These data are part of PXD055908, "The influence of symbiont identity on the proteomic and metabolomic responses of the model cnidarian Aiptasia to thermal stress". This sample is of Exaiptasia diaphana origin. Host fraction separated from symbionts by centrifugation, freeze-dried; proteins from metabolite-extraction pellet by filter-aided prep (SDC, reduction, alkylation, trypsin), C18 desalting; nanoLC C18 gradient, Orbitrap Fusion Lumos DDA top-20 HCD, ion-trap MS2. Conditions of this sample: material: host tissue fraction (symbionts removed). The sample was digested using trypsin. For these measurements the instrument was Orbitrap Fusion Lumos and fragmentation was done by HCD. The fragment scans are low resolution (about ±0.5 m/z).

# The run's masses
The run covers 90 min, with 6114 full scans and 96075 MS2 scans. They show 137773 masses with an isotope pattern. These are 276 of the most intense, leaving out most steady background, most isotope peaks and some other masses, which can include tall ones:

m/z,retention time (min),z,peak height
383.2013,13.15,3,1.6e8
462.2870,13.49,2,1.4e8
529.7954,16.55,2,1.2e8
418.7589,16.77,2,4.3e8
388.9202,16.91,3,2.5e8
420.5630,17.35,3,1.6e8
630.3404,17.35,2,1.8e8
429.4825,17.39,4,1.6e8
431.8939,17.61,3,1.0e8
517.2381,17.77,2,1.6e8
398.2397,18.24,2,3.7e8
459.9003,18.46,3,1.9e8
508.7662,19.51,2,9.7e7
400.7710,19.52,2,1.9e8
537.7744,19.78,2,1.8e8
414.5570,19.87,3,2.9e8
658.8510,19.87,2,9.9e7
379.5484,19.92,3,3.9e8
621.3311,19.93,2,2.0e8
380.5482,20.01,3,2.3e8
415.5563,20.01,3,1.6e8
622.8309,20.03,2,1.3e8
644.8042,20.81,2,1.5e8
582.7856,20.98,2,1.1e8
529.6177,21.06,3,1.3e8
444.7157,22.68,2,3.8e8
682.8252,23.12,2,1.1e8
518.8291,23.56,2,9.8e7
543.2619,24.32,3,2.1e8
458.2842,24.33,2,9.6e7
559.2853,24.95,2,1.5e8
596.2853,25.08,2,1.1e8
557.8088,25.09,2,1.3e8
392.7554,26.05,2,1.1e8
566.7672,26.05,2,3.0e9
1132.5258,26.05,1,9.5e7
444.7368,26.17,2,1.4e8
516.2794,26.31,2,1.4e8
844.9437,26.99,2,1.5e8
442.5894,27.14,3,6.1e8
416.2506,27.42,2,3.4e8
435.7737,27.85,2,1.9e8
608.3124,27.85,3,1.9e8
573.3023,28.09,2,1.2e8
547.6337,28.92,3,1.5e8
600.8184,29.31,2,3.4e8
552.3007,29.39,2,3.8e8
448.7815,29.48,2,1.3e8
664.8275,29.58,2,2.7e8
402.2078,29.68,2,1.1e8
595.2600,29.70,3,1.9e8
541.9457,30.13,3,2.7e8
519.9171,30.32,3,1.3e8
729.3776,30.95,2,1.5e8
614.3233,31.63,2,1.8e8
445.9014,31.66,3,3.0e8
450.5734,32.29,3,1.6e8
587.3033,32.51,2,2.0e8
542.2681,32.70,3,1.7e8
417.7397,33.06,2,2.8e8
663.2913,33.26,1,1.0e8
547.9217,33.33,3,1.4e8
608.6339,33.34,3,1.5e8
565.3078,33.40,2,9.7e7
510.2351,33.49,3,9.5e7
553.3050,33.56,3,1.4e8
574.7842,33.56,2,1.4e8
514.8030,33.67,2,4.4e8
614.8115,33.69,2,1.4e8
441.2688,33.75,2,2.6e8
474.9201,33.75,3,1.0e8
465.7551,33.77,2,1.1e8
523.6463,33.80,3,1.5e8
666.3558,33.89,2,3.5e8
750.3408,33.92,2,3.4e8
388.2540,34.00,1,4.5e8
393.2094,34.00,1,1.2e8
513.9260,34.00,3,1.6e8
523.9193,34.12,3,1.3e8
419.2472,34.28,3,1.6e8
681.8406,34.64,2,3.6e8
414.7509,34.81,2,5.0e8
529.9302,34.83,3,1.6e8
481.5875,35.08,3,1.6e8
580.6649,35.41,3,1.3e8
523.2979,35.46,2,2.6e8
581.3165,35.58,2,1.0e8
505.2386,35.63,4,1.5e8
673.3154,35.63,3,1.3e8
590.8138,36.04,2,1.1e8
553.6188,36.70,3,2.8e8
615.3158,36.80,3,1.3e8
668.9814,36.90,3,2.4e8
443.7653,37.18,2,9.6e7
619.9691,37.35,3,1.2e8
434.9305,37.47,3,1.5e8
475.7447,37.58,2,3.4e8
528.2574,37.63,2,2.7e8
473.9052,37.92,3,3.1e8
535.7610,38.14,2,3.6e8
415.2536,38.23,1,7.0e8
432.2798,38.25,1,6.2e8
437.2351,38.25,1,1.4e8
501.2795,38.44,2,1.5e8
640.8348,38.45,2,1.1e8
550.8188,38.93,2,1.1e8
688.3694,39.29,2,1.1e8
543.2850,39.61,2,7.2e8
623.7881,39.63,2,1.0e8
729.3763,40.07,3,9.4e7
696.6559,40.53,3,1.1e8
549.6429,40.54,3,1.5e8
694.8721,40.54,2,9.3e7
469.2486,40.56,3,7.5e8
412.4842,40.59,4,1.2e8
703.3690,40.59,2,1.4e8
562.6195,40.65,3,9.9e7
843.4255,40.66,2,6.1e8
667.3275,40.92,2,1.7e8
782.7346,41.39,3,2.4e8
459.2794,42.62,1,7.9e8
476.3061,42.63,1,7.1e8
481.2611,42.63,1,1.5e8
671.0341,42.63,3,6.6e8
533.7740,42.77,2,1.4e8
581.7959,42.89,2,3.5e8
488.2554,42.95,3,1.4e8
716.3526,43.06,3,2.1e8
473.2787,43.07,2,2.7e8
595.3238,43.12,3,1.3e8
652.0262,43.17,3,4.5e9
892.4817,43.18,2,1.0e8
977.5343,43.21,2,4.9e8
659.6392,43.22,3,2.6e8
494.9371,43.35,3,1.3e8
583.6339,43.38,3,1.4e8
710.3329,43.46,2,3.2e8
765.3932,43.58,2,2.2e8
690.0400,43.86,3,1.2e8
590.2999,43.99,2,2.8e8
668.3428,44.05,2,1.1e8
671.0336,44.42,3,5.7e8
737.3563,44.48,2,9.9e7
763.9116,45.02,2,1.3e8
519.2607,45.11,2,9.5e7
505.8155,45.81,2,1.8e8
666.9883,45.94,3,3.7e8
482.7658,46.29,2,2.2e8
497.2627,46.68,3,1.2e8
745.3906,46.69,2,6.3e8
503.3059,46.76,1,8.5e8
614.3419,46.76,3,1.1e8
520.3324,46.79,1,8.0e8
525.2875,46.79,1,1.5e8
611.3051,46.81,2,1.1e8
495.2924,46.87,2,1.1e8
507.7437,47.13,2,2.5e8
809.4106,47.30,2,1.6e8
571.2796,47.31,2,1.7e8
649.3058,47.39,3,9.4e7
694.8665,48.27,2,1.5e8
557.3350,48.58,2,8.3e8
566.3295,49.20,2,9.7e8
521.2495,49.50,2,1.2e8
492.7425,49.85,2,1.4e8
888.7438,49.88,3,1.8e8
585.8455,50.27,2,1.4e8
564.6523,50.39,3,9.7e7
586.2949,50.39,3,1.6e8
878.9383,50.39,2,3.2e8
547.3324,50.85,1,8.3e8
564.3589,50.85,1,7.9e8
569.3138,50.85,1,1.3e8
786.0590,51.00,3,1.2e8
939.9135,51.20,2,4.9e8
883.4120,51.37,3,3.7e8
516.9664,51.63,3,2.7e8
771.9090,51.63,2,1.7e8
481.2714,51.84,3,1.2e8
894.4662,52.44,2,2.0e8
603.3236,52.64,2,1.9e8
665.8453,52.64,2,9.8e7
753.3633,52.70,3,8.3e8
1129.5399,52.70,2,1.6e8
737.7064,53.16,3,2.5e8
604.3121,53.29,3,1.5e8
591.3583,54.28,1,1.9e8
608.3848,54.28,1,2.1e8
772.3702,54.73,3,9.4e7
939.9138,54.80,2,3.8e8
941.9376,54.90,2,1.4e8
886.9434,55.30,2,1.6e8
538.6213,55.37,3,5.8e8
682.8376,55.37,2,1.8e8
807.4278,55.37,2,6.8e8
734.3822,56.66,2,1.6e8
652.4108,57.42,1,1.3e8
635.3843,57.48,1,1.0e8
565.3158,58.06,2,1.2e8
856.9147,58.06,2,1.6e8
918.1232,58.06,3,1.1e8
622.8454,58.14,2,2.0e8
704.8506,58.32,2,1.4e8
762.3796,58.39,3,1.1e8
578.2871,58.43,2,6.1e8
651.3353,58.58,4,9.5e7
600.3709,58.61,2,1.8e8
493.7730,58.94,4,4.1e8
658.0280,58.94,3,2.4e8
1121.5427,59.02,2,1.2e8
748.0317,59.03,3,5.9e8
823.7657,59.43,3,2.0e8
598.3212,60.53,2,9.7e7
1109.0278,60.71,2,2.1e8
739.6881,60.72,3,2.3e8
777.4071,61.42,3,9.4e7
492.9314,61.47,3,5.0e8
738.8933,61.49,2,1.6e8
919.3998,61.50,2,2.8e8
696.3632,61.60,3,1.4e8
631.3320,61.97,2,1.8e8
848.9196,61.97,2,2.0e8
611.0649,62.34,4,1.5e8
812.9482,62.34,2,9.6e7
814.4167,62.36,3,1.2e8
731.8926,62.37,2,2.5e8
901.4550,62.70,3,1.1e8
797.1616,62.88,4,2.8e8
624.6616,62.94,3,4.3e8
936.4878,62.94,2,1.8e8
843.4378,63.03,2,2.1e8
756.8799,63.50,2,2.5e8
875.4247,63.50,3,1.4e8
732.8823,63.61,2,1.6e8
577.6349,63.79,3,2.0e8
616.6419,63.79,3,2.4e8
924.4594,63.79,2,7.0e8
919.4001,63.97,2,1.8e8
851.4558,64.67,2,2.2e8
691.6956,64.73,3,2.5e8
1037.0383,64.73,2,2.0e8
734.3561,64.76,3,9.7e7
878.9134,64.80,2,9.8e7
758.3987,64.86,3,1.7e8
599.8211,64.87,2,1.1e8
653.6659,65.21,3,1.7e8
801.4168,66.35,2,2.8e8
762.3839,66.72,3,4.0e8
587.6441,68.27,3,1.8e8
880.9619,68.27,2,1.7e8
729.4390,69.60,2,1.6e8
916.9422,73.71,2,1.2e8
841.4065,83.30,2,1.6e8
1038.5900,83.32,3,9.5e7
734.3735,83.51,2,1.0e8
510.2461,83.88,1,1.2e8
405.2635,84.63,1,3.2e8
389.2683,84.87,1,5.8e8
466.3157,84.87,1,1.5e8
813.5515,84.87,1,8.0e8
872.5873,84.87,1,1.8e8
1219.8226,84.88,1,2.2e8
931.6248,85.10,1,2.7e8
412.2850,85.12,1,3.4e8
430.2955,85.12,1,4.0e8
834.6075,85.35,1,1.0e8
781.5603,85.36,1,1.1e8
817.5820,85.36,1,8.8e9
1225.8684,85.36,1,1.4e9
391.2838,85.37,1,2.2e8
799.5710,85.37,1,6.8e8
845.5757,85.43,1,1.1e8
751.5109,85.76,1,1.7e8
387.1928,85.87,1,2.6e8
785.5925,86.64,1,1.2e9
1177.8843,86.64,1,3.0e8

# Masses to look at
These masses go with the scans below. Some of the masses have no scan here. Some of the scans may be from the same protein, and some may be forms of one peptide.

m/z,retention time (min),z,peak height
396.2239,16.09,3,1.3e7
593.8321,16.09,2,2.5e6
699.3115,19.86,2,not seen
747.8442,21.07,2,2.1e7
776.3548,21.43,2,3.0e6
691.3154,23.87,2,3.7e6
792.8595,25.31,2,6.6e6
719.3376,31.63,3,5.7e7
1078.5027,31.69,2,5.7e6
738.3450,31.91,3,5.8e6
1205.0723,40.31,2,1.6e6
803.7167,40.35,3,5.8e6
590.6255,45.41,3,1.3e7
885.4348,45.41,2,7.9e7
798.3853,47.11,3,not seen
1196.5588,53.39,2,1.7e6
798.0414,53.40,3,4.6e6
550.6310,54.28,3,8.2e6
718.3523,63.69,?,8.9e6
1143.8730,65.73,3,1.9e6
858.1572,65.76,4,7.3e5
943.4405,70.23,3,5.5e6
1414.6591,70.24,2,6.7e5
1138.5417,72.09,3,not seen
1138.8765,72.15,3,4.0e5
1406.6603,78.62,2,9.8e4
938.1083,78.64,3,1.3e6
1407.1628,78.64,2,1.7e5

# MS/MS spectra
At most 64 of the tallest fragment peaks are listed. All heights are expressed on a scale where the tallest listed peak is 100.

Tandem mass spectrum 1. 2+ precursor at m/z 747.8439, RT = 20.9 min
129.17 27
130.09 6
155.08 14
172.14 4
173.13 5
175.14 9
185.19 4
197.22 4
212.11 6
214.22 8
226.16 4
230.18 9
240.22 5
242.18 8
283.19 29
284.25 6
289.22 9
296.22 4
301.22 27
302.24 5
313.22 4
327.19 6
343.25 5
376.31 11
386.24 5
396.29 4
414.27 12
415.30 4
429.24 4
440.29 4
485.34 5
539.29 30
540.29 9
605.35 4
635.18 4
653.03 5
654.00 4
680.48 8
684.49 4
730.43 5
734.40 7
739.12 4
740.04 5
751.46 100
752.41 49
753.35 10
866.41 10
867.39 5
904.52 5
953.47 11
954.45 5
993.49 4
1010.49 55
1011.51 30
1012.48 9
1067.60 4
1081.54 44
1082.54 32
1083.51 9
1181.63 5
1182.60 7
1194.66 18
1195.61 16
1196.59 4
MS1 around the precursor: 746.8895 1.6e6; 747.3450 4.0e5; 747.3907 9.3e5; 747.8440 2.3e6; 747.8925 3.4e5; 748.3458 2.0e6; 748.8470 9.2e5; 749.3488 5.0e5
Ions assigned: 155.08 -> b2-H2O | 173.13 -> b2 | 175.14 -> y1 | 283.19 -> b3-H2O | 289.22 -> y2 | 301.22 -> b3 | 376.31 -> y3 | 386.24 -> a4 | 396.29 -> b4-H2O | 414.27 -> b4 | 415.30 -> b4 isotope | 485.34 -> b5 | 539.29 -> y4 | 540.29 -> y4 isotope | 734.40 -> y6-NH3 | 751.46 -> y6 | 752.41 -> y6 isotope | 866.41 -> y7 | 867.39 -> y7 isotope | 953.47 -> y8 | 954.45 -> y8 isotope | 993.49 -> y9-NH3 | 1010.49 -> y9 | 1011.51 -> y9 isotope | 1081.54 -> y10 | 1082.54 -> y10 isotope | 1194.66 -> y11 | 1195.61 -> y11 isotope
Matches: {"ATQLAGSDPDYSNR": "very high, 99%"}

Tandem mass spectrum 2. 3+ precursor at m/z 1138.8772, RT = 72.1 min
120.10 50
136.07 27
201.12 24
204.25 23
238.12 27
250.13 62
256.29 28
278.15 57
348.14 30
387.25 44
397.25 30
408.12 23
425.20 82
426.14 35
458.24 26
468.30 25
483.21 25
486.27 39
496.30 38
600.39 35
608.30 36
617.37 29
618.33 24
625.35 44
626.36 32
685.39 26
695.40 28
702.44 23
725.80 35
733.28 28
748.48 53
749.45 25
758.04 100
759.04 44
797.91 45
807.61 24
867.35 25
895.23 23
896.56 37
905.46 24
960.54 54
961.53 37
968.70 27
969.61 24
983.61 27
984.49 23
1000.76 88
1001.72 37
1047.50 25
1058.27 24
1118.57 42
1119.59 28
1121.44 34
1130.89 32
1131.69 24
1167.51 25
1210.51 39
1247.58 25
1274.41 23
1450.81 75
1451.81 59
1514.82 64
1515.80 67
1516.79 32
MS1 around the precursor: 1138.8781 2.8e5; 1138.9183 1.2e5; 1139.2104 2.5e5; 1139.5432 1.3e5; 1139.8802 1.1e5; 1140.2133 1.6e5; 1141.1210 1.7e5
Ions assigned: 120.10 -> immonium F | 136.07 -> immonium Y | 250.13 -> a2 | 278.15 -> b2 | 397.25 -> a3 | 408.12 -> b3-NH3 | 425.20 -> b3 | 468.30 -> a4 | 496.30 -> b4 | 608.30 -> b5-NH3 | 625.35 -> b5 | 748.48 -> y6 | 749.45 -> y6 isotope | 758.04 -> y14(2+) | 807.61 -> y15(2+) | 867.35 -> b7 | 960.54 -> y8 | 961.53 -> y8 isotope | 1000.76 -> y19(2+) | 1047.50 -> y9 | 1118.57 -> y10 | 1119.59 -> y10 isotope | 1130.89 -> y21(2+) | 1210.51 -> y23(2+) | 1247.58 -> y11 | 1274.41 -> y24(2+) | 1514.82 -> y14 | 1515.80 -> y14 isotope
Matches: {"NYFAEIEQSAFNPASMVPGIEASPDKM[Oxidation]LQGR selected as M+1": "high, 95%"}

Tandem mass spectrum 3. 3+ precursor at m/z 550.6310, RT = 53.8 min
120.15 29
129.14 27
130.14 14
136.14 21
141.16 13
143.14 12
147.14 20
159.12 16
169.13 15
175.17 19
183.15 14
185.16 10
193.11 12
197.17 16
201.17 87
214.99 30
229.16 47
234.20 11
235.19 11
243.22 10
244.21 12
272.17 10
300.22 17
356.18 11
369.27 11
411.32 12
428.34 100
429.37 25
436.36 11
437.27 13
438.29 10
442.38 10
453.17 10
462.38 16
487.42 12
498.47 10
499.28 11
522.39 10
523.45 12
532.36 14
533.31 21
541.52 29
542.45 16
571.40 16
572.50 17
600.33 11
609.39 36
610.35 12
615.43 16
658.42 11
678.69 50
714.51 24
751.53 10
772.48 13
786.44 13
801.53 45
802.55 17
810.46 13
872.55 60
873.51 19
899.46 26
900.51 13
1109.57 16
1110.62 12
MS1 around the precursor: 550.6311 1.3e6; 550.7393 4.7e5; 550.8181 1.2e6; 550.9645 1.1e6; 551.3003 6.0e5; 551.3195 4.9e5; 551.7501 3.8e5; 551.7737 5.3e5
Ions assigned: 136.14 -> immonium Y | 159.12 -> immonium W | 175.17 -> y1 | 272.17 -> a2 | 300.22 -> b2 | 411.32 -> y4-NH3 | 428.34 -> y4 | 429.37 -> y4 isotope | 541.52 -> y5 | 751.53 -> y7 | 899.46 -> b7 | 900.51 -> b7 isotope | 1109.57 -> b9 | 1110.62 -> b9 isotope
Matches: {"IWPHSDYPLIPVGR": "high, 90%"}

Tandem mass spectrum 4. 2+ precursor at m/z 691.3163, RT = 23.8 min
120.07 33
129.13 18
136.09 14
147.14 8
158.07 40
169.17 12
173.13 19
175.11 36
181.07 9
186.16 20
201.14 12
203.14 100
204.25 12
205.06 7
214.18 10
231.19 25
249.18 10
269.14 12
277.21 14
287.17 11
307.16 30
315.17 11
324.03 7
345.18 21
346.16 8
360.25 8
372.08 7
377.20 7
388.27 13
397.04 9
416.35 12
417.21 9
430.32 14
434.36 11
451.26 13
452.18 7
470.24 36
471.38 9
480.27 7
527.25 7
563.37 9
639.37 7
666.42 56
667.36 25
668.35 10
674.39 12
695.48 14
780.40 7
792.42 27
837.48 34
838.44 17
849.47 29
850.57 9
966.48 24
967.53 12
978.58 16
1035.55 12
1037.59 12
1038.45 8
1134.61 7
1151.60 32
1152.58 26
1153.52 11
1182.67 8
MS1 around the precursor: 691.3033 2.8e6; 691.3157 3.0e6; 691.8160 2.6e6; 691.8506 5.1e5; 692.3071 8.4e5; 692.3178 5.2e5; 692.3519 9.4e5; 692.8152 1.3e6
Ions assigned: 129.13 -> y1-H2O | 136.09 -> immonium Y | 147.14 -> y1 | 203.14 -> a2 | 231.19 -> b2 | 307.16 -> y2 | 345.18 -> b3 | 388.27 -> a4 | 416.35 -> b4 | 470.24 -> y3 | 471.38 -> y3 isotope | 527.25 -> b5-H2O | 666.42 -> y5 | 667.36 -> y5 isotope | 780.40 -> y6 | 837.48 -> y7 | 838.44 -> y7 isotope | 966.48 -> y8 | 967.53 -> y8 isotope | 1037.59 -> y9 | 1038.45 -> y9 isotope | 1134.61 -> y10-NH3 | 1151.60 -> y10 | 1152.58 -> y10 isotope
Matches: {"MVNAEGNPVYC[Carbamidomethyl]K": "very high, 99%"}

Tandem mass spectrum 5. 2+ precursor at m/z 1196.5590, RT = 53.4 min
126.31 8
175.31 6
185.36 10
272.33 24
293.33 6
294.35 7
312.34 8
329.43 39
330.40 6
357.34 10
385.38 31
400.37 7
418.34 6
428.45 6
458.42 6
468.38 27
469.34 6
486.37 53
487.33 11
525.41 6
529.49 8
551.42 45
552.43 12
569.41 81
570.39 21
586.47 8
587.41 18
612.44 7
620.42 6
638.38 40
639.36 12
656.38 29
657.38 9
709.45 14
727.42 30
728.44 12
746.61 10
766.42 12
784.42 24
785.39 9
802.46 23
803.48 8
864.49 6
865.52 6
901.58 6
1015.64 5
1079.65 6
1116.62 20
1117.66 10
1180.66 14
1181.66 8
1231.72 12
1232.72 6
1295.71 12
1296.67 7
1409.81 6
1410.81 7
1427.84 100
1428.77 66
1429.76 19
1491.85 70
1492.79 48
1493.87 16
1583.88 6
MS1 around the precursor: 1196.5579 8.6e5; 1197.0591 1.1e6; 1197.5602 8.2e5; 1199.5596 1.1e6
Ions assigned: 175.31 -> y1 | 272.33 -> y2 | 312.34 -> y3-NH3 | 329.43 -> y3 | 357.34 -> a3 | 385.38 -> b3 | 428.45 -> y4 | 458.42 -> a4 | 468.38 -> b4-H2O | 486.37 -> b4 | 487.33 -> b4 isotope | 529.49 -> y5 | 569.41 -> b5-H2O | 587.41 -> b5 | 656.38 -> b6-H2O | 727.42 -> b7-H2O | 746.61 -> y14(2+) | 784.42 -> b8-H2O | 802.46 -> b8 | 803.48 -> b8 isotope | 864.49 -> y8 | 901.58 -> b9 | 1180.66 -> y11 | 1181.66 -> y11 isotope | 1295.71 -> y12 | 1409.81 -> b14-H2O | 1410.81 -> b14-NH3 | 1427.84 -> b14 | 1428.77 -> b14 isotope | 1491.85 -> y14 | 1492.79 -> y14 isotope
Matches: {"[Gln->pyro-Glu]-QC[Carbamidomethyl]LTTSAGVPVDTNTSTM[Oxidation]TVGPR": "very high, 99%"}

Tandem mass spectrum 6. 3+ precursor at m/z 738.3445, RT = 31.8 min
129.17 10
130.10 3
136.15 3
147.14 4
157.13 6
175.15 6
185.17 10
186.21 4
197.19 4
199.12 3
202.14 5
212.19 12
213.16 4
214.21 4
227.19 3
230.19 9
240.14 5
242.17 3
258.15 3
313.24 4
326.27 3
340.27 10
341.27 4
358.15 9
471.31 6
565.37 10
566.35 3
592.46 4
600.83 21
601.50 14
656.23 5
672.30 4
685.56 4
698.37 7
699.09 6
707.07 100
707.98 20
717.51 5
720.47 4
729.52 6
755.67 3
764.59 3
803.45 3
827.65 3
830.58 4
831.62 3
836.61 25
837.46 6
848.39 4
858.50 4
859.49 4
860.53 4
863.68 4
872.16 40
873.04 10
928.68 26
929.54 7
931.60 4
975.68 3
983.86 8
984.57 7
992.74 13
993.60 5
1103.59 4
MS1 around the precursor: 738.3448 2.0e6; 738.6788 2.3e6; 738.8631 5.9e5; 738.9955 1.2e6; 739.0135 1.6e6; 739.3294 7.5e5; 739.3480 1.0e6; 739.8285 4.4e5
Ions assigned: 129.17 -> b1 | 136.15 -> immonium Y | 157.13 -> y1-H2O | 175.15 -> y1 | 202.14 -> a2 | 212.19 -> b2-H2O | 230.19 -> b2 | 340.27 -> b3-H2O | 358.15 -> b3 | 471.31 -> b4 | 565.37 -> y4 | 566.35 -> y4 isotope | 600.83 -> y9(2+) | 707.07 -> y11(2+) | 764.59 -> y12(2+) | 836.61 -> y14(2+) or y6 | 872.16 -> y15(2+) | 928.68 -> y16(2+) | 983.86 -> y17-H2O(2+) or y17-NH3(2+) | 992.74 -> y17(2+)
Matches: {"[Carbamidomethyl]-ATQLAGSDPDYSNRDLYNR": "high, 85%"}

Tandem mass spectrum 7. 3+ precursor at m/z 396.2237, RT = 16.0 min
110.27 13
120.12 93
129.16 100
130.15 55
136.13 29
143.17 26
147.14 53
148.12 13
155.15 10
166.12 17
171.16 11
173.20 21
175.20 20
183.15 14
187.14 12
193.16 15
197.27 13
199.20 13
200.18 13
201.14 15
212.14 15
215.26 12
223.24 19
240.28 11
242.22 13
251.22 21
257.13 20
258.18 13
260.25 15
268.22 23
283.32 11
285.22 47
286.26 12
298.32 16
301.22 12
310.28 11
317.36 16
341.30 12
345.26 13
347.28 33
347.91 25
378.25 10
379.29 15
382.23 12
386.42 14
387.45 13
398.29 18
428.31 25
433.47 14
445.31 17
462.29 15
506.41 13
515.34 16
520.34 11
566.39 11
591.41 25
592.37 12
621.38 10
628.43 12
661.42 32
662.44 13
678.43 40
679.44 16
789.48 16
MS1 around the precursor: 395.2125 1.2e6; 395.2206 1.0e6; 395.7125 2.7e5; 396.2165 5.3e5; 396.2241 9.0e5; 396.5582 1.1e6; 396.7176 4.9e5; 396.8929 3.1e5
Ions assigned: 110.27 -> immonium H | 120.12 -> immonium F | 129.16 -> y1-H2O | 143.17 -> b2(2+) | 147.14 -> y1 | 242.22 -> y2-H2O | 260.25 -> y2 | 285.22 -> b2 | 317.36 -> y3 | 347.28 -> y9(3+) | 398.29 -> b3 | 428.31 -> y4-NH3 | 445.31 -> y4 | 520.34 -> y9(2+) | 661.42 -> y6 | 662.44 -> y6 isotope | 789.48 -> y7
Matches: {"FHLKTDQGIK": "very high, 99%"}

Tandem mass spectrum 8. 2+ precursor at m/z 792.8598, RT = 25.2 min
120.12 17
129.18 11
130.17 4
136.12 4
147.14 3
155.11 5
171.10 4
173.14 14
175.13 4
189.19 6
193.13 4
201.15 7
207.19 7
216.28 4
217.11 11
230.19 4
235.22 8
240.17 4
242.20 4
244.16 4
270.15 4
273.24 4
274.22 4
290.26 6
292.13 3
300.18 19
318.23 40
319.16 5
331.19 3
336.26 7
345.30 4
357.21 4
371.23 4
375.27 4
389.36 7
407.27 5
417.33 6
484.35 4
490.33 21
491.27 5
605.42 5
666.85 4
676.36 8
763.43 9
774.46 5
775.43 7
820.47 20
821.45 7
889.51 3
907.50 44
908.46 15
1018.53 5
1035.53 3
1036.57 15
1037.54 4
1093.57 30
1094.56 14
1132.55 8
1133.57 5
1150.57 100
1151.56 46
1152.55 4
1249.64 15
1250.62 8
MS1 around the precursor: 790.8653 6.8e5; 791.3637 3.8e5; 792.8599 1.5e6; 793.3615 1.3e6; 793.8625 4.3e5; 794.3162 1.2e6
Ions assigned: 207.19 -> a2 | 217.11 -> b2-H2O | 235.22 -> b2 | 273.24 -> y2-NH3 | 290.26 -> y2 | 318.23 -> b3-H2O | 336.26 -> b3 | 371.23 -> y3-H2O | 389.36 -> y3 | 407.27 -> a4 | 417.33 -> b4-H2O | 490.33 -> y4 | 491.27 -> y4 isotope | 605.42 -> y5 | 676.36 -> y6 | 763.43 -> y7 | 820.47 -> y8 | 821.45 -> y8 isotope | 889.51 -> y9-H2O | 907.50 -> y9 | 908.46 -> y9 isotope | 1018.53 -> y10-H2O | 1036.57 -> y10 | 1037.54 -> y10 isotope | 1093.57 -> y11 | 1094.56 -> y11 isotope | 1132.55 -> y12-H2O | 1150.57 -> y12 | 1151.56 -> y12 isotope | 1249.64 -> y13 | 1250.62 -> y13 isotope
Matches: {"FSTVGGESGSADTVRD": "very high, 99%"}

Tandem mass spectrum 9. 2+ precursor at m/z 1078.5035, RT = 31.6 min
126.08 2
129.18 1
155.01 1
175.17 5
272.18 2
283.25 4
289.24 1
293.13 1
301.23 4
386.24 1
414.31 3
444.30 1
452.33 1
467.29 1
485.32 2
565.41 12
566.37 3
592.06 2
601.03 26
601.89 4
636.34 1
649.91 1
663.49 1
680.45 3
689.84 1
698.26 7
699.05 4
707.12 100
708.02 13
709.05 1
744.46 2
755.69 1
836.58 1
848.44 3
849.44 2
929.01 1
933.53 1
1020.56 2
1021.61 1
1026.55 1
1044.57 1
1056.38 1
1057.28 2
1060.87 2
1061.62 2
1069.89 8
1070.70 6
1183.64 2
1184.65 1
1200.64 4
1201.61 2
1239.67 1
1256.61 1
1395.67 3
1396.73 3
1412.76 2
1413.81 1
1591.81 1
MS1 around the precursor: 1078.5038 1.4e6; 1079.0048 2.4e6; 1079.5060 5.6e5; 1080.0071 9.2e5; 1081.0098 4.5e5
Against scan 6, the neutral mass is about 57.02 Da lighter. Recurring here: scan 6's y1, y4, y9(2+) and y11(2+). Shifted by that mass: scan 6's b3 to 301.23, b4 to 414.31.
Ions assigned: 175.17 -> y1 | 283.25 -> b3-H2O | 289.24 -> y2 | 301.23 -> b3 | 414.31 -> b4 | 452.33 -> y3 | 565.41 -> y4 | 566.37 -> y4 isotope | 601.03 -> y9(2+) | 680.45 -> y5 | 707.12 -> y11(2+) | 1020.56 -> y8-NH3 | 1021.61 -> y8-NH3 isotope | 1183.64 -> y9-NH3 | 1184.65 -> y9-NH3 isotope | 1200.64 -> y9 | 1201.61 -> y9 isotope | 1395.67 -> y11-NH3 | 1396.73 -> y11-NH3 isotope | 1591.81 -> b15
Matches: {"ATQLAGSDPDYSNRDLYNR": "very high, 99%"}

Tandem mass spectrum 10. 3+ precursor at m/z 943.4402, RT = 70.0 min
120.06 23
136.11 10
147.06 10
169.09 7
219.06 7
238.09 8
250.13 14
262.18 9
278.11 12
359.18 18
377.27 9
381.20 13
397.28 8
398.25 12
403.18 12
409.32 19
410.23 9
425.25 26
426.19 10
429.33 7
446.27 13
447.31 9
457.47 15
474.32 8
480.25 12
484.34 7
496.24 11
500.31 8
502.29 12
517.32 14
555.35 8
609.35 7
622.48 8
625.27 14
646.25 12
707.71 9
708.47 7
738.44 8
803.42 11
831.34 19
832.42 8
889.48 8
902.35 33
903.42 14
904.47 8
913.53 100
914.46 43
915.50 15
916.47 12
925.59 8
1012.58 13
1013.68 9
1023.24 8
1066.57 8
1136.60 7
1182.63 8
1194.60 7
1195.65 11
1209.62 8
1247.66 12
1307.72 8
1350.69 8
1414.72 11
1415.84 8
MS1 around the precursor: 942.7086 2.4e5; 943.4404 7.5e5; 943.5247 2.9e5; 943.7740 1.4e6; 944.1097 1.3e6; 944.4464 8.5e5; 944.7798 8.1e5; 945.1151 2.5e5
Ions assigned: 120.06 -> immonium F | 136.11 -> immonium Y | 147.06 -> y1 | 250.13 -> a2 | 262.18 -> y2 | 278.11 -> b2 | 359.18 -> y3 | 397.28 -> a3 | 425.25 -> b3 | 426.19 -> b3 isotope | 429.33 -> y4-NH3 | 446.27 -> y4 | 457.47 -> y9(2+) | 496.24 -> b4 | 500.31 -> y5-NH3 | 517.32 -> y5 | 625.27 -> b5 | 646.25 -> y6 | 738.44 -> b6 | 913.53 -> y9 | 914.46 -> y9 isotope | 1012.58 -> y10 | 1013.68 -> y10 isotope | 1136.60 -> b10-NH3 | 1414.72 -> b12 or y14
Matches: {"NYFAEIEQSAFNPASM[Oxidation]VPGIEASPDK": "very high, 99%"}

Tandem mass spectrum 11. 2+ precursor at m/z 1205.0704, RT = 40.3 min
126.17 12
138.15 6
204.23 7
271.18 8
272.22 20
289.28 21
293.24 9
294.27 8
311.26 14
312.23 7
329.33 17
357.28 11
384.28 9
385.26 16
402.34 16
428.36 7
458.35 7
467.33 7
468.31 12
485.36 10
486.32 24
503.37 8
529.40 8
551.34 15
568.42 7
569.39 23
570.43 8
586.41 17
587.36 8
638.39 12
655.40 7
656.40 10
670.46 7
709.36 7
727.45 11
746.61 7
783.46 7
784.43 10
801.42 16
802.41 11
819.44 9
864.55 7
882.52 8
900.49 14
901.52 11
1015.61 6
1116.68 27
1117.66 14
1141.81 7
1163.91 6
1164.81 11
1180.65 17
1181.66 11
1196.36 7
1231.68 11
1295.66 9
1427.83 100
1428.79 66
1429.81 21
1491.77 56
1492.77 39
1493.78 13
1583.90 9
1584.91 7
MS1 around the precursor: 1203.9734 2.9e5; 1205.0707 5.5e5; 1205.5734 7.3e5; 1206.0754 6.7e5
Compared with scan 5, the neutral mass is about 17.02 Da heavier. Recurring here: that scan's y3, y4, y5, y8, y11, y12, y14 and y14(2+). Shifted by that mass: that scan's b3 to 402.34, b4 to 503.37, b8 to 819.44.
Ions assigned: 271.18 -> b2-H2O | 272.22 -> y2 | 289.28 -> b2 | 311.26 -> y3-H2O | 329.33 -> y3 | 384.28 -> b3-H2O | 385.26 -> b3-NH3 | 402.34 -> b3 | 428.36 -> y4 | 485.36 -> b4-H2O | 486.32 -> b4-NH3 | 503.37 -> b4 | 529.40 -> y5 | 586.41 -> b5-H2O | 746.61 -> y14(2+) | 801.42 -> b8-H2O | 819.44 -> b8 | 864.55 -> y8 | 900.49 -> b9-H2O | 1015.61 -> b10 | 1180.65 -> y11 | 1181.66 -> y11 isotope | 1196.36 -> prec-H2O(2+) | 1295.66 -> y12 | 1427.83 -> b14-NH3 | 1428.79 -> b14-NH3 isotope | 1491.77 -> y14 | 1492.77 -> y14 isotope
Matches: {"QC[Carbamidomethyl]LTTSAGVPVDTNTSTM[Oxidation]TVGPR": "very high, 99%"}

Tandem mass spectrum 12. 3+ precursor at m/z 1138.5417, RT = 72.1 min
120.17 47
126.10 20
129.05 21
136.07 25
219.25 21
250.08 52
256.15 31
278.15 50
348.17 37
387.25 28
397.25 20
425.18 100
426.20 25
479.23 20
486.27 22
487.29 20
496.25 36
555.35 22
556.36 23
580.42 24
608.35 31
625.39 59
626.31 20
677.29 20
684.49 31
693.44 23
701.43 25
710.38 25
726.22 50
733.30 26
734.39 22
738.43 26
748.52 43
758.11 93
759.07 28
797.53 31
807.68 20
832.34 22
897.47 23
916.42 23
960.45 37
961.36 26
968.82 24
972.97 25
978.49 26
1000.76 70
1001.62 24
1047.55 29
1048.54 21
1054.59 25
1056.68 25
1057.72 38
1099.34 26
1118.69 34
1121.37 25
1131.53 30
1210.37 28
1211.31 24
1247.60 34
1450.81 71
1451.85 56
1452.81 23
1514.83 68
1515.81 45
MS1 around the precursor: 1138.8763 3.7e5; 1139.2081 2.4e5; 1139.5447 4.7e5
Against scan 10, the neutral mass is about 585.30 Da heavier. Shared peaks include that scan's b2, b3, b4, b5 and b6.
Ions assigned: 120.17 -> immonium F | 136.07 -> immonium Y | 250.08 -> a2 | 278.15 -> b2 | 397.25 -> a3 | 425.18 -> b3 | 426.20 -> b3 isotope | 479.23 -> b4-NH3 | 496.25 -> b4 | 625.39 -> b5 | 626.31 -> b5 isotope | 710.38 -> a6 | 738.43 -> b6 | 748.52 -> y6 | 758.11 -> y14(2+) | 807.68 -> y15(2+) | 916.42 -> y17(2+) | 960.45 -> y8 | 961.36 -> y8 isotope | 978.49 -> b8-NH3 | 1000.76 -> y19(2+) | 1047.55 -> y9 | 1048.54 -> y9 isotope | 1057.72 -> y20(2+) | 1118.69 -> y10 | 1131.53 -> y21(2+) | 1210.37 -> y23(2+) | 1247.60 -> y11 | 1514.83 -> y14 | 1515.81 -> y14 isotope
Matches: {"NYFAEIEQSAFNPASMVPGIEASPDKM[Oxidation]LQGR": "very high, 99%"}

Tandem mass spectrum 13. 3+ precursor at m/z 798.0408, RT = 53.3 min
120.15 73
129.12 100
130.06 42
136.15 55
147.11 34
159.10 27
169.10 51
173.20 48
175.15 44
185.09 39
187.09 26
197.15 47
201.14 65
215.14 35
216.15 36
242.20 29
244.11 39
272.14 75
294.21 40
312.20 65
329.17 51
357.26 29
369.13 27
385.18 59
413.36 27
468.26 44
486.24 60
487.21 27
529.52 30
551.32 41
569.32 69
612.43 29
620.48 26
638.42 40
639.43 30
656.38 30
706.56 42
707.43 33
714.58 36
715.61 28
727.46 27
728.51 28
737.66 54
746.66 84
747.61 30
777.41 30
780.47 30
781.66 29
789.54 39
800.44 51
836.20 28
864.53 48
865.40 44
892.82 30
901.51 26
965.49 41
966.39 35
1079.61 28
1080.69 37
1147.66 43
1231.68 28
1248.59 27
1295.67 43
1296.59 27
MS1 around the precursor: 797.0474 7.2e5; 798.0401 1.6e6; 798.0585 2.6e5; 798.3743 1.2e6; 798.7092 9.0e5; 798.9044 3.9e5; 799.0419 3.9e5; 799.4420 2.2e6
The same neutral mass as scan 5, at another charge and at about the same time. Recurring here: scan 5's b4, b9, y1, y3, y5, y8, y12 and y14(2+).
Ions assigned: 175.15 -> y1 | 244.11 -> a2 | 272.14 -> b2 or y2 | 329.17 -> y3 | 357.26 -> a3 | 385.18 -> b3 | 468.26 -> b4-H2O | 486.24 -> b4 | 529.52 -> y5 | 714.58 -> b14(2+) | 746.66 -> y14(2+) | 777.41 -> y7 | 864.53 -> y8 | 901.51 -> b9 | 965.49 -> y9 | 1079.61 -> y10 | 1295.67 -> y12 | 1296.59 -> y12 isotope
Matches: {"[Gln->pyro-Glu]-QC[Carbamidomethyl]LTTSAGVPVDTNTSTM[Oxidation]TVGPR": "very high, 99%"}

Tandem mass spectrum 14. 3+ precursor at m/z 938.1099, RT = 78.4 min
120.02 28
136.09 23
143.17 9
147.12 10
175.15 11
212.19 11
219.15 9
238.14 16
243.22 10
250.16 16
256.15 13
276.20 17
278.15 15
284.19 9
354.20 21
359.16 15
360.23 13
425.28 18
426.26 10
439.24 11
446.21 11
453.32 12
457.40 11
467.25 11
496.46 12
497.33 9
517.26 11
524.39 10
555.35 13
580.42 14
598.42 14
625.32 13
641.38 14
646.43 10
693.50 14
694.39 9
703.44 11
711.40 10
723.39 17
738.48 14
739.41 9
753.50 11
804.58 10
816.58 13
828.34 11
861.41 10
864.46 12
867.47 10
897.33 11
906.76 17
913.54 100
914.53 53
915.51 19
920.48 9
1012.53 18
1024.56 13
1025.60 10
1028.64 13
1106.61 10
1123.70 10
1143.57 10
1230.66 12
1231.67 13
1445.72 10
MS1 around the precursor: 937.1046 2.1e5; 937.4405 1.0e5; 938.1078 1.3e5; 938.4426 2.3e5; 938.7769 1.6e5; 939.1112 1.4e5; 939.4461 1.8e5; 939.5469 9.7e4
Compared with scan 10, this peptide measures about 15.99 Da lighter. The peaks in common include scan 10's y1, y3, y4, y5, y6, y9, y9(2+) and y10.
Ions assigned: 120.02 -> immonium F | 136.09 -> immonium Y | 147.12 -> y1 | 250.16 -> a2 | 278.15 -> b2 | 359.16 -> y3 | 425.28 -> b3 | 446.21 -> y4 | 457.40 -> y9(2+) | 517.26 -> y5 | 625.32 -> b5 | 646.43 -> y6 | 738.48 -> b6 | 816.58 -> y8 | 867.47 -> b7 | 913.54 -> y9 | 914.53 -> y9 isotope | 1012.53 -> y10 | 1143.57 -> y11 | 1230.66 -> y12
Matches: {"NYFAEIEQSAFNPASMVPGIEASPDK": "very high, 99%"}

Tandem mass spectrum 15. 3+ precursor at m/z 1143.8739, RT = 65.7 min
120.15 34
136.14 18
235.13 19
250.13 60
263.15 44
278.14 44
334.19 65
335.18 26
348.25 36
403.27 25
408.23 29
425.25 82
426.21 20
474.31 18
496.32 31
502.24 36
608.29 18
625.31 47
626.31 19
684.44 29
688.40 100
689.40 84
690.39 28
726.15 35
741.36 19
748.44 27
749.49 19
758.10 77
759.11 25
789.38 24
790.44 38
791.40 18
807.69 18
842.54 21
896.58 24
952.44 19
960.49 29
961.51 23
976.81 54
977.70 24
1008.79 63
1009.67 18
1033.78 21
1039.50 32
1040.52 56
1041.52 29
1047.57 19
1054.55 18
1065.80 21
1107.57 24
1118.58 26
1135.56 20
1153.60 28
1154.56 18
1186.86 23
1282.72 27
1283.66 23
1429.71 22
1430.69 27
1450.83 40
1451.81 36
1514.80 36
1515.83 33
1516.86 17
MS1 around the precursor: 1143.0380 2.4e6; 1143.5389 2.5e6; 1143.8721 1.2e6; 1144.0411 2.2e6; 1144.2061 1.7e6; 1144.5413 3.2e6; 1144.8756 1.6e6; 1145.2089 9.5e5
Relative to scan 12, this peptide measures about 16.00 Da heavier. Shared peaks include that scan's b5, y6, y8, y9, y10, y14, y14(2+) and y15(2+). Moved by the same mass, divided by the ion's charge: that scan's y19(2+) to 1008.79, y20(2+) to 1065.80.
Ions assigned: 120.15 -> immonium F | 136.14 -> immonium Y | 250.13 -> a2 | 278.14 -> b2 | 408.23 -> b3-NH3 | 425.25 -> b3 | 426.21 -> b3 isotope | 496.32 -> b4 | 608.29 -> b5-NH3 | 625.31 -> b5 | 626.31 -> b5 isotope | 748.44 -> y6 | 758.10 -> y14(2+) | 807.69 -> y15(2+) | 960.49 -> y8 | 1008.79 -> y19(2+) | 1047.57 -> y9 | 1054.55 -> a9 | 1065.80 -> y20(2+) | 1118.58 -> y10 | 1135.56 -> b10-H2O | 1153.60 -> b10 | 1154.56 -> b10 isotope | 1514.80 -> y14 | 1515.83 -> y14 isotope
Matches: {"NYFAEIEQSAFNPASM[Oxidation]VPGIEASPDKM[Oxidation]LQGR": "high, 90%"}

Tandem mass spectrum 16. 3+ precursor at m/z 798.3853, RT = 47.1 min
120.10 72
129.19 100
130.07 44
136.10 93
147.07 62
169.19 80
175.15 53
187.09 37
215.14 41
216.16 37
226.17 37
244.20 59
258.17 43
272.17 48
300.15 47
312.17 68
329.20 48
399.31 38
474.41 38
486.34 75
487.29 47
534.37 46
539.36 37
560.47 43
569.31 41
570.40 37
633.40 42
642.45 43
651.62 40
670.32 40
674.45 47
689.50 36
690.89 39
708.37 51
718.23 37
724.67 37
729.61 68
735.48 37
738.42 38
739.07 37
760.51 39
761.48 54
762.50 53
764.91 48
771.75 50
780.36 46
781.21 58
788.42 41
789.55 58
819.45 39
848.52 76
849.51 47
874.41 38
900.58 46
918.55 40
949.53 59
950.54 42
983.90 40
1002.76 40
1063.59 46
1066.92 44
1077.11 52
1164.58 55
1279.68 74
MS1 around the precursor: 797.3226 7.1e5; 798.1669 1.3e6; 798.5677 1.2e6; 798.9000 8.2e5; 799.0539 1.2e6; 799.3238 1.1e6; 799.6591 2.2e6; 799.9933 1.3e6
Compared with scan 11, this peptide measures about 15.99 Da lighter. The peaks in common include scan 11's b8, y2 and y3. Shifted by that mass, divided by the ion's charge: scan 11's y8 to 848.52, y11 to 1164.58, y12 to 1279.68, y14(2+) to 738.42.
Ions assigned: 175.15 -> y1 | 272.17 -> y2 | 329.20 -> y3 | 738.42 -> y14(2+) | 761.48 -> y7 | 819.45 -> b8 | 848.52 -> y8 | 849.51 -> y8 isotope | 918.55 -> b9 | 949.53 -> y9 | 950.54 -> y9 isotope | 1063.59 -> y10 | 1164.58 -> y11 | 1279.68 -> y12
Matches: {"QC[Carbamidomethyl]LTTSAGVPVDTNTSTMTVGPR": "very high, 99%"}

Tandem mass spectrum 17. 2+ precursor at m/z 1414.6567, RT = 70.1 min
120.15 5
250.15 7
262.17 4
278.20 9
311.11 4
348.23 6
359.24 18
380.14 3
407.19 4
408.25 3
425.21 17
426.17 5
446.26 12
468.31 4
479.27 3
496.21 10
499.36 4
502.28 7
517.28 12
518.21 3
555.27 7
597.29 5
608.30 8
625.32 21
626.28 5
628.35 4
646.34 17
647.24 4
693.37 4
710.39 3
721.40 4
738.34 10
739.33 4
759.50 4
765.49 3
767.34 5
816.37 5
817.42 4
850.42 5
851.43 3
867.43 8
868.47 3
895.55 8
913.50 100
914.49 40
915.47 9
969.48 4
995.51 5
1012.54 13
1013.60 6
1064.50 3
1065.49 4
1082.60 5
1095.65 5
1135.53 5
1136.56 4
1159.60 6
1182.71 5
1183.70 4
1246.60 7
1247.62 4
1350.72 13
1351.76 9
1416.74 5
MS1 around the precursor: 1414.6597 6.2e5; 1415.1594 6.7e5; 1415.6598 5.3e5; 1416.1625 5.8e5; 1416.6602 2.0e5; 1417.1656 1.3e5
Same neutral mass as scan 10, in a different charge state and at about the same time. Recurring here: scan 10's b6, y2, y3, y4, y5, y6, y9 and y10.
Ions assigned: 120.15 -> immonium F | 250.15 -> a2 | 262.17 -> y2 | 278.20 -> b2 | 359.24 -> y3 | 407.19 -> b3-H2O | 425.21 -> b3 | 426.17 -> b3 isotope | 446.26 -> y4 | 468.31 -> a4 | 479.27 -> b4-NH3 | 496.21 -> b4 | 499.36 -> y5-H2O | 517.28 -> y5 | 518.21 -> y5 isotope | 597.29 -> a5 | 608.30 -> b5-NH3 | 625.32 -> b5 | 626.28 -> b5 isotope | 628.35 -> y6-H2O | 646.34 -> y6 | 647.24 -> y6 isotope | 710.39 -> a6 | 721.40 -> b6-NH3 | 738.34 -> b6 | 739.33 -> b6 isotope | 759.50 -> y7 | 816.37 -> y8 | 850.42 -> b7-NH3 | 851.43 -> b7-NH3 isotope | 867.43 -> b7 | 868.47 -> b7 isotope | 895.55 -> y9-H2O | 913.50 -> y9 | 914.49 -> y9 isotope | 1012.54 -> y10 | 1013.60 -> y10 isotope | 1064.50 -> b9-H2O | 1065.49 -> b9-NH3 | 1082.60 -> b9 | 1135.53 -> b10-H2O | 1159.60 -> y11 | 1246.60 -> y12 | 1247.62 -> y12 isotope
Matches: {"NYFAEIEQSAFNPASM[Oxidation]VPGIEASPDK": "very high, 99%"}

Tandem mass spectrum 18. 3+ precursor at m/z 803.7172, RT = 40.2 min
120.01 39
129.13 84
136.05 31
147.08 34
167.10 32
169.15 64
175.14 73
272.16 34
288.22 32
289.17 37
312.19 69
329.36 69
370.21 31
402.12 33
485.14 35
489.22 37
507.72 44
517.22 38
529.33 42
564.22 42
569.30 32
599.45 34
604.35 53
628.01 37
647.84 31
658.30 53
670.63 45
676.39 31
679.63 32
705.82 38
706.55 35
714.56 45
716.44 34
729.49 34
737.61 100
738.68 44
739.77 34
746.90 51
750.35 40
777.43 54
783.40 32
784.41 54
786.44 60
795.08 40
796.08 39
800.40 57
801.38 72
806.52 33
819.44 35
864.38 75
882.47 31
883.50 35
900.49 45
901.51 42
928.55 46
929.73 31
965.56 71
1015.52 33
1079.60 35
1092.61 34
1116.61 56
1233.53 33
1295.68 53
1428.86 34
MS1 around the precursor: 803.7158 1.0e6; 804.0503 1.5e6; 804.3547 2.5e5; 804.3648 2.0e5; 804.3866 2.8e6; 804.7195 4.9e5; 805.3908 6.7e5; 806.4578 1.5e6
Same neutral mass as scan 11, in a different charge state and at about the same time. The peaks in common include scan 11's b2, b8, b10, y2, y3, y5, y8 and y12.
Ions assigned: 175.14 -> y1 | 272.16 -> y2 | 289.17 -> b2 | 329.36 -> y3 | 529.33 -> y5 | 604.35 -> b5 | 676.39 -> y6 | 777.43 -> y7 | 801.38 -> b8-H2O | 819.44 -> b8 | 864.38 -> y8 | 900.49 -> b9-H2O | 965.56 -> y9 | 1015.52 -> b10 | 1079.60 -> y10 | 1295.68 -> y12
Matches: {"QC[Carbamidomethyl]LTTSAGVPVDTNTSTM[Oxidation]TVGPR": "very high, 99%"}

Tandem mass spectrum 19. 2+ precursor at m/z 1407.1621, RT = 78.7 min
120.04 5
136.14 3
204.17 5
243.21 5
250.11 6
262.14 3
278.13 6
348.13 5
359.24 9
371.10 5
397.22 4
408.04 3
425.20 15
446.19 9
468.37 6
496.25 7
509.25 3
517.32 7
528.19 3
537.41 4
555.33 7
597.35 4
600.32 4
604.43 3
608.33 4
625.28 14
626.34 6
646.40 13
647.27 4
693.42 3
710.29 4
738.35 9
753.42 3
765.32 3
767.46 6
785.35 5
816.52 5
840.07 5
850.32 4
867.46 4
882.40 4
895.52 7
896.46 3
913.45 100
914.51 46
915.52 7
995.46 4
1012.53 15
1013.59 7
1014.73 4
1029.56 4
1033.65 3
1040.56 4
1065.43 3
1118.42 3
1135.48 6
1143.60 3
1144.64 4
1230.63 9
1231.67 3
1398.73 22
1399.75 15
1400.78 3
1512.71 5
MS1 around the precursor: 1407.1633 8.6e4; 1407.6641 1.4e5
Ions assigned: 120.04 -> immonium F | 136.14 -> immonium Y | 250.11 -> a2 | 262.14 -> y2 | 278.13 -> b2 | 359.24 -> y3 | 397.22 -> a3 | 425.20 -> b3 | 446.19 -> y4 | 468.37 -> a4 | 496.25 -> b4 | 517.32 -> y5 | 597.35 -> a5 | 608.33 -> b5-NH3 | 625.28 -> b5 | 626.34 -> b5 isotope | 646.40 -> y6 | 647.27 -> y6 isotope | 710.29 -> a6 | 738.35 -> b6 | 816.52 -> y8 | 850.32 -> b7-NH3 | 867.46 -> b7 | 895.52 -> y9-H2O | 913.45 -> y9 | 914.51 -> y9 isotope | 995.46 -> b8 | 1012.53 -> y10 | 1013.59 -> y10 isotope | 1065.43 -> b9-NH3 | 1135.48 -> b10-H2O | 1143.60 -> y11 | 1230.63 -> y12 | 1231.67 -> y12 isotope | 1398.73 -> y14 | 1399.75 -> y14 isotope | 1512.71 -> y15
Matches: {"NYFAEIEQSAFNPASMVPGIEASPDK selected as M+1": "very high, 99%"}

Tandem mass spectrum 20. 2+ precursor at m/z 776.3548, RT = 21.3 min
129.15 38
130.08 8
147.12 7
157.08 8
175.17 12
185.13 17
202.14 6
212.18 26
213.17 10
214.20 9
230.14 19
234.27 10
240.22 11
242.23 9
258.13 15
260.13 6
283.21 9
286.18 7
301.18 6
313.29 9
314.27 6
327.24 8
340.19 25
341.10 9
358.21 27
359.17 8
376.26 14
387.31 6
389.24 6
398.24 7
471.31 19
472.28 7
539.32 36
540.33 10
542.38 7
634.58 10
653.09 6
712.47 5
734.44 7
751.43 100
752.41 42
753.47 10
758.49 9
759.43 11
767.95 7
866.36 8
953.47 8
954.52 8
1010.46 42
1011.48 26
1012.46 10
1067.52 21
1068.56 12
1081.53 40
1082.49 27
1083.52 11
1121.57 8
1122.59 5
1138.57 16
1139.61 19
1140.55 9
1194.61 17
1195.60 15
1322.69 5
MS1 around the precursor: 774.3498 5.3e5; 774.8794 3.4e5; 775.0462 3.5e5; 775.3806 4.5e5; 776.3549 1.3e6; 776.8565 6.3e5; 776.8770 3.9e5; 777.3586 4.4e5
Compared with scan 1, this peptide measures about 57.02 Da heavier. Shared peaks include that scan's y3, y4, y6, y7, y8, y9, y10 and y11. Moved by the same mass: scan 1's b2 to 230.14, b3 to 358.21, b4 to 471.31, b5 to 542.38.
Ions assigned: 129.15 -> b1 | 157.08 -> y1-H2O | 175.17 -> y1 | 202.14 -> a2 | 212.18 -> b2-H2O | 230.14 -> b2 | 340.19 -> b3-H2O | 358.21 -> b3 | 359.17 -> b3 isotope | 376.26 -> y3 | 471.31 -> b4 | 472.28 -> b4 isotope | 539.32 -> y4 | 540.33 -> y4 isotope | 542.38 -> b5 | 653.09 -> y12-H2O(2+) | 712.47 -> y13(2+) | 734.44 -> y6-NH3 | 751.43 -> y6 | 752.41 -> y6 isotope | 866.36 -> y7 | 953.47 -> y8 | 1010.46 -> y9 | 1011.48 -> y9 isotope | 1081.53 -> y10 | 1082.49 -> y10 isotope | 1194.61 -> y11 | 1195.60 -> y11 isotope | 1322.69 -> y12
Matches: {"[Carbamidomethyl]-ATQLAGSDPDYSNR": "high, 85%"}

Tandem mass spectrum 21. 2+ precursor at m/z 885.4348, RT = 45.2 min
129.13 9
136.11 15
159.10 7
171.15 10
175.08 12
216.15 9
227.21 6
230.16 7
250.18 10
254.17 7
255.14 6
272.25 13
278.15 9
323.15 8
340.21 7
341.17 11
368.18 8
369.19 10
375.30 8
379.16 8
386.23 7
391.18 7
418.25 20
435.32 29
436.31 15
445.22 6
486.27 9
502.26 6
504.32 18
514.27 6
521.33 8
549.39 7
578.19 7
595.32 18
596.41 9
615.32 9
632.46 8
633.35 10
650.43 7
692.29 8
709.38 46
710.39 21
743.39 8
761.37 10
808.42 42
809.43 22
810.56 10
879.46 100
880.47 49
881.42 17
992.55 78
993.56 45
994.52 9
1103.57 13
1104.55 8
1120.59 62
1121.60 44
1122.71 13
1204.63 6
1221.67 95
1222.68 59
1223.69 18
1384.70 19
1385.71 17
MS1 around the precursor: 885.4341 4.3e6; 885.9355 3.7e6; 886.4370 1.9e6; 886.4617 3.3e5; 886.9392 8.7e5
Ions assigned: 136.11 -> immonium Y | 171.15 -> b2 | 175.08 -> y1 | 254.17 -> b3-H2O | 272.25 -> b3 | 368.18 -> b4-H2O | 369.19 -> b4-NH3 | 386.23 -> b4 | 418.25 -> y3-NH3 | 435.32 -> y3 | 521.33 -> a5 | 549.39 -> b5 | 578.19 -> y4-NH3 | 595.32 -> y4 | 596.41 -> y4 isotope | 632.46 -> b6-H2O | 633.35 -> b6-NH3 | 650.43 -> b6 | 692.29 -> y5-NH3 | 709.38 -> y5 | 710.39 -> y5 isotope | 761.37 -> b7-NH3 | 808.42 -> y6 | 809.43 -> y6 isotope | 879.46 -> y7 | 880.47 -> y7 isotope | 992.55 -> y8 | 993.56 -> y8 isotope | 1103.57 -> y9-NH3 | 1104.55 -> y9-NH3 isotope | 1120.59 -> y9 | 1121.60 -> y9 isotope | 1204.63 -> y10-NH3 | 1221.67 -> y10 | 1222.68 -> y10 isotope | 1384.70 -> y11 | 1385.71 -> y11 isotope
Matches: {"LGTNYTQLAVNC[Carbamidomethyl]PYR": "very high, 99%"}

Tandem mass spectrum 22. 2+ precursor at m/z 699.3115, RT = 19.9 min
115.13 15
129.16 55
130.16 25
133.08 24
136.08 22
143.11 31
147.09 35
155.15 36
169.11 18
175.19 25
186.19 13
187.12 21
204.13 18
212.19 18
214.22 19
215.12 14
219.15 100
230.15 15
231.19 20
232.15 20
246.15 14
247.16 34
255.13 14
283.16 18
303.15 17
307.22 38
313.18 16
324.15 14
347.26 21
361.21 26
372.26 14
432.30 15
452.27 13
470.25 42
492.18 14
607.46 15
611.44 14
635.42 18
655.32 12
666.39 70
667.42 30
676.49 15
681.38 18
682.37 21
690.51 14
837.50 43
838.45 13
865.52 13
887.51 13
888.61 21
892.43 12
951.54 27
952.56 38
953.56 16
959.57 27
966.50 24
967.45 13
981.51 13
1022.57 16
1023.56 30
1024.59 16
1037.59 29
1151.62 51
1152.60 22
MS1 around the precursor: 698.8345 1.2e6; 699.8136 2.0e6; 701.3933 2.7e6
Against scan 4, this peptide measures about 15.99 Da heavier. Shared peaks include scan 4's y1, y2, y3, y5, y7, y8, y9 and y10. Shifted by that mass: that scan's b2 to 247.16, b3 to 361.21, b4 to 432.30.
Ions assigned: 129.16 -> y1-H2O | 136.08 -> immonium Y | 147.09 -> y1 | 219.15 -> a2 | 247.16 -> b2 | 307.22 -> y2 | 361.21 -> b3 | 432.30 -> b4 | 452.27 -> y3-H2O | 470.25 -> y3 | 666.39 -> y5 | 667.42 -> y5 isotope | 690.51 -> prec-H2O(2+) | 837.50 -> y7 | 838.45 -> y7 isotope | 966.50 -> y8 | 967.45 -> y8 isotope | 1037.59 -> y9 | 1151.62 -> y10 | 1152.60 -> y10 isotope
Matches: {"M[Oxidation]VNAEGNPVYC[Carbamidomethyl]K": "very high, 99%"}

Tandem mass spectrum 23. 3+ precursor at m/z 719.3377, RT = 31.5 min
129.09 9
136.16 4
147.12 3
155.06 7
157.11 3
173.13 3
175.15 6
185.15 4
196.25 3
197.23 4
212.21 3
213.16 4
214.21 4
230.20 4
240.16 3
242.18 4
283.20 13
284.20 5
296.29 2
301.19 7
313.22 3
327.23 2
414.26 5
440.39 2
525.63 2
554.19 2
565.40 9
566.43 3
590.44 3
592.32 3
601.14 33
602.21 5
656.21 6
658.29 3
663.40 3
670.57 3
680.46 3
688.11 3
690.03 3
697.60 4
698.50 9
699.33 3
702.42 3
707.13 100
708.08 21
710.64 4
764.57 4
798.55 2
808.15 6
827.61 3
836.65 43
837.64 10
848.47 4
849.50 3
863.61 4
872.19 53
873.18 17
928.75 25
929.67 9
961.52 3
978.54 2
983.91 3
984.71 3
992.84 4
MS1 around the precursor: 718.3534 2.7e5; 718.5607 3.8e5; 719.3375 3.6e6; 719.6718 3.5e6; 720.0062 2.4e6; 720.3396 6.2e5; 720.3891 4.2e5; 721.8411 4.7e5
The same neutral mass as scan 9, in a different charge state and at about the same time. Shared peaks include that scan's b3, b4, y1, y4, y5, y9(2+) and y11(2+).
Ions assigned: 136.16 -> immonium Y | 157.11 -> y1-H2O | 173.13 -> b2 | 175.15 -> y1 | 283.20 -> b3-H2O or y4(2+) | 301.19 -> b3 | 414.26 -> b4 | 565.40 -> y4 | 566.43 -> y4 isotope | 601.14 -> y9(2+) | 680.46 -> y5 | 707.13 -> y11(2+) | 764.57 -> y12(2+) | 836.65 -> y14(2+) | 872.19 -> y15(2+) | 928.75 -> y16(2+)
Matches: {"ATQLAGSDPDYSNRDLYNR": "very high, 99%"}

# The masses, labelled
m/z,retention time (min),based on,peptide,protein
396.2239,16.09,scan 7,FHLKTDQGIK,Catalase (A0A913WTG8)
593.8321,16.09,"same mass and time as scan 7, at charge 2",FHLKTDQGIK,Catalase (A0A913WTG8)
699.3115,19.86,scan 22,M[Oxidation]VNAEGNPVYC[Carbamidomethyl]K,Catalase (A0A913WTG8)
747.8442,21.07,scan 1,ATQLAGSDPDYSNR,Catalase (A0A913WTG8)
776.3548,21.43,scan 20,[Carbamidomethyl]-ATQLAGSDPDYSNR,Catalase (A0A913WTG8)
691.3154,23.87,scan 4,MVNAEGNPVYC[Carbamidomethyl]K,Catalase (A0A913WTG8)
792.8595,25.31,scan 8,FSTVGGESGSADTVRD,Catalase (A0A913WTG8)
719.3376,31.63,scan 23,ATQLAGSDPDYSNRDLYNR,Catalase (A0A913WTG8)
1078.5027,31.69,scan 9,ATQLAGSDPDYSNRDLYNR,Catalase (A0A913WTG8)
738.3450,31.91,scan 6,[Carbamidomethyl]-ATQLAGSDPDYSNRDLYNR,Catalase (A0A913WTG8)
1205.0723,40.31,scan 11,QC[Carbamidomethyl]LTTSAGVPVDTNTSTM[Oxidation]TVGPR,Catalase (A0A913WTG8)
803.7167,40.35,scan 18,QC[Carbamidomethyl]LTTSAGVPVDTNTSTM[Oxidation]TVGPR,Catalase (A0A913WTG8)
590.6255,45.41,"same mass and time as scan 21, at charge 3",LGTNYTQLAVNC[Carbamidomethyl]PYR,Catalase (A0A913WTG8)
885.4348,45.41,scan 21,LGTNYTQLAVNC[Carbamidomethyl]PYR,Catalase (A0A913WTG8)
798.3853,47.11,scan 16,QC[Carbamidomethyl]LTTSAGVPVDTNTSTMTVGPR,Catalase (A0A913WTG8)
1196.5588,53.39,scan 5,[Gln->pyro-Glu]-QC[Carbamidomethyl]LTTSAGVPVDTNTSTM[Oxidation]TVGPR,Catalase (A0A913WTG8)
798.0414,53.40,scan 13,[Gln->pyro-Glu]-QC[Carbamidomethyl]LTTSAGVPVDTNTSTM[Oxidation]TVGPR,Catalase (A0A913WTG8)
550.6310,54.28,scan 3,IWPHSDYPLIPVGR,Catalase (A0A913WTG8)
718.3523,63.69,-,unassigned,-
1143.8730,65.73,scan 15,NYFAEIEQSAFNPASM[Oxidation]VPGIEASPDKM[Oxidation]LQGR,Catalase (A0A913WTG8)
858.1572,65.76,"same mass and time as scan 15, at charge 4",NYFAEIEQSAFNPASM[Oxidation]VPGIEASPDKM[Oxidation]LQGR,Catalase (A0A913WTG8)
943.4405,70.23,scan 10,NYFAEIEQSAFNPASM[Oxidation]VPGIEASPDK,Catalase (A0A913WTG8)
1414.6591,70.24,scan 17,NYFAEIEQSAFNPASM[Oxidation]VPGIEASPDK,Catalase (A0A913WTG8)
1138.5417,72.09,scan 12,NYFAEIEQSAFNPASMVPGIEASPDKM[Oxidation]LQGR,Catalase (A0A913WTG8)
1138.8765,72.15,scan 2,NYFAEIEQSAFNPASMVPGIEASPDKM[Oxidation]LQGR selected as M+1,Catalase (A0A913WTG8)
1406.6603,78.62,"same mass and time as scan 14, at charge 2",NYFAEIEQSAFNPASMVPGIEASPDK,Catalase (A0A913WTG8)
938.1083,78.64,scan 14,NYFAEIEQSAFNPASMVPGIEASPDK,Catalase (A0A913WTG8)
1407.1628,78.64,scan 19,NYFAEIEQSAFNPASMVPGIEASPDK selected as M+1,Catalase (A0A913WTG8)

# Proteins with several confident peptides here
- Scans 1, 2, 3, 4, 5, 6, 7, 8, 9, 10, 11, 12, 13, 14, 15, 16, 17, 18, 19, 20, 21, 22 and 23: 10 peptides of Catalase (A0A913WTG8). These scans cover residues 23-45, 111-126, 220-241, 248-266, 300-313, 322-352 and 364-378 of its 509 residues.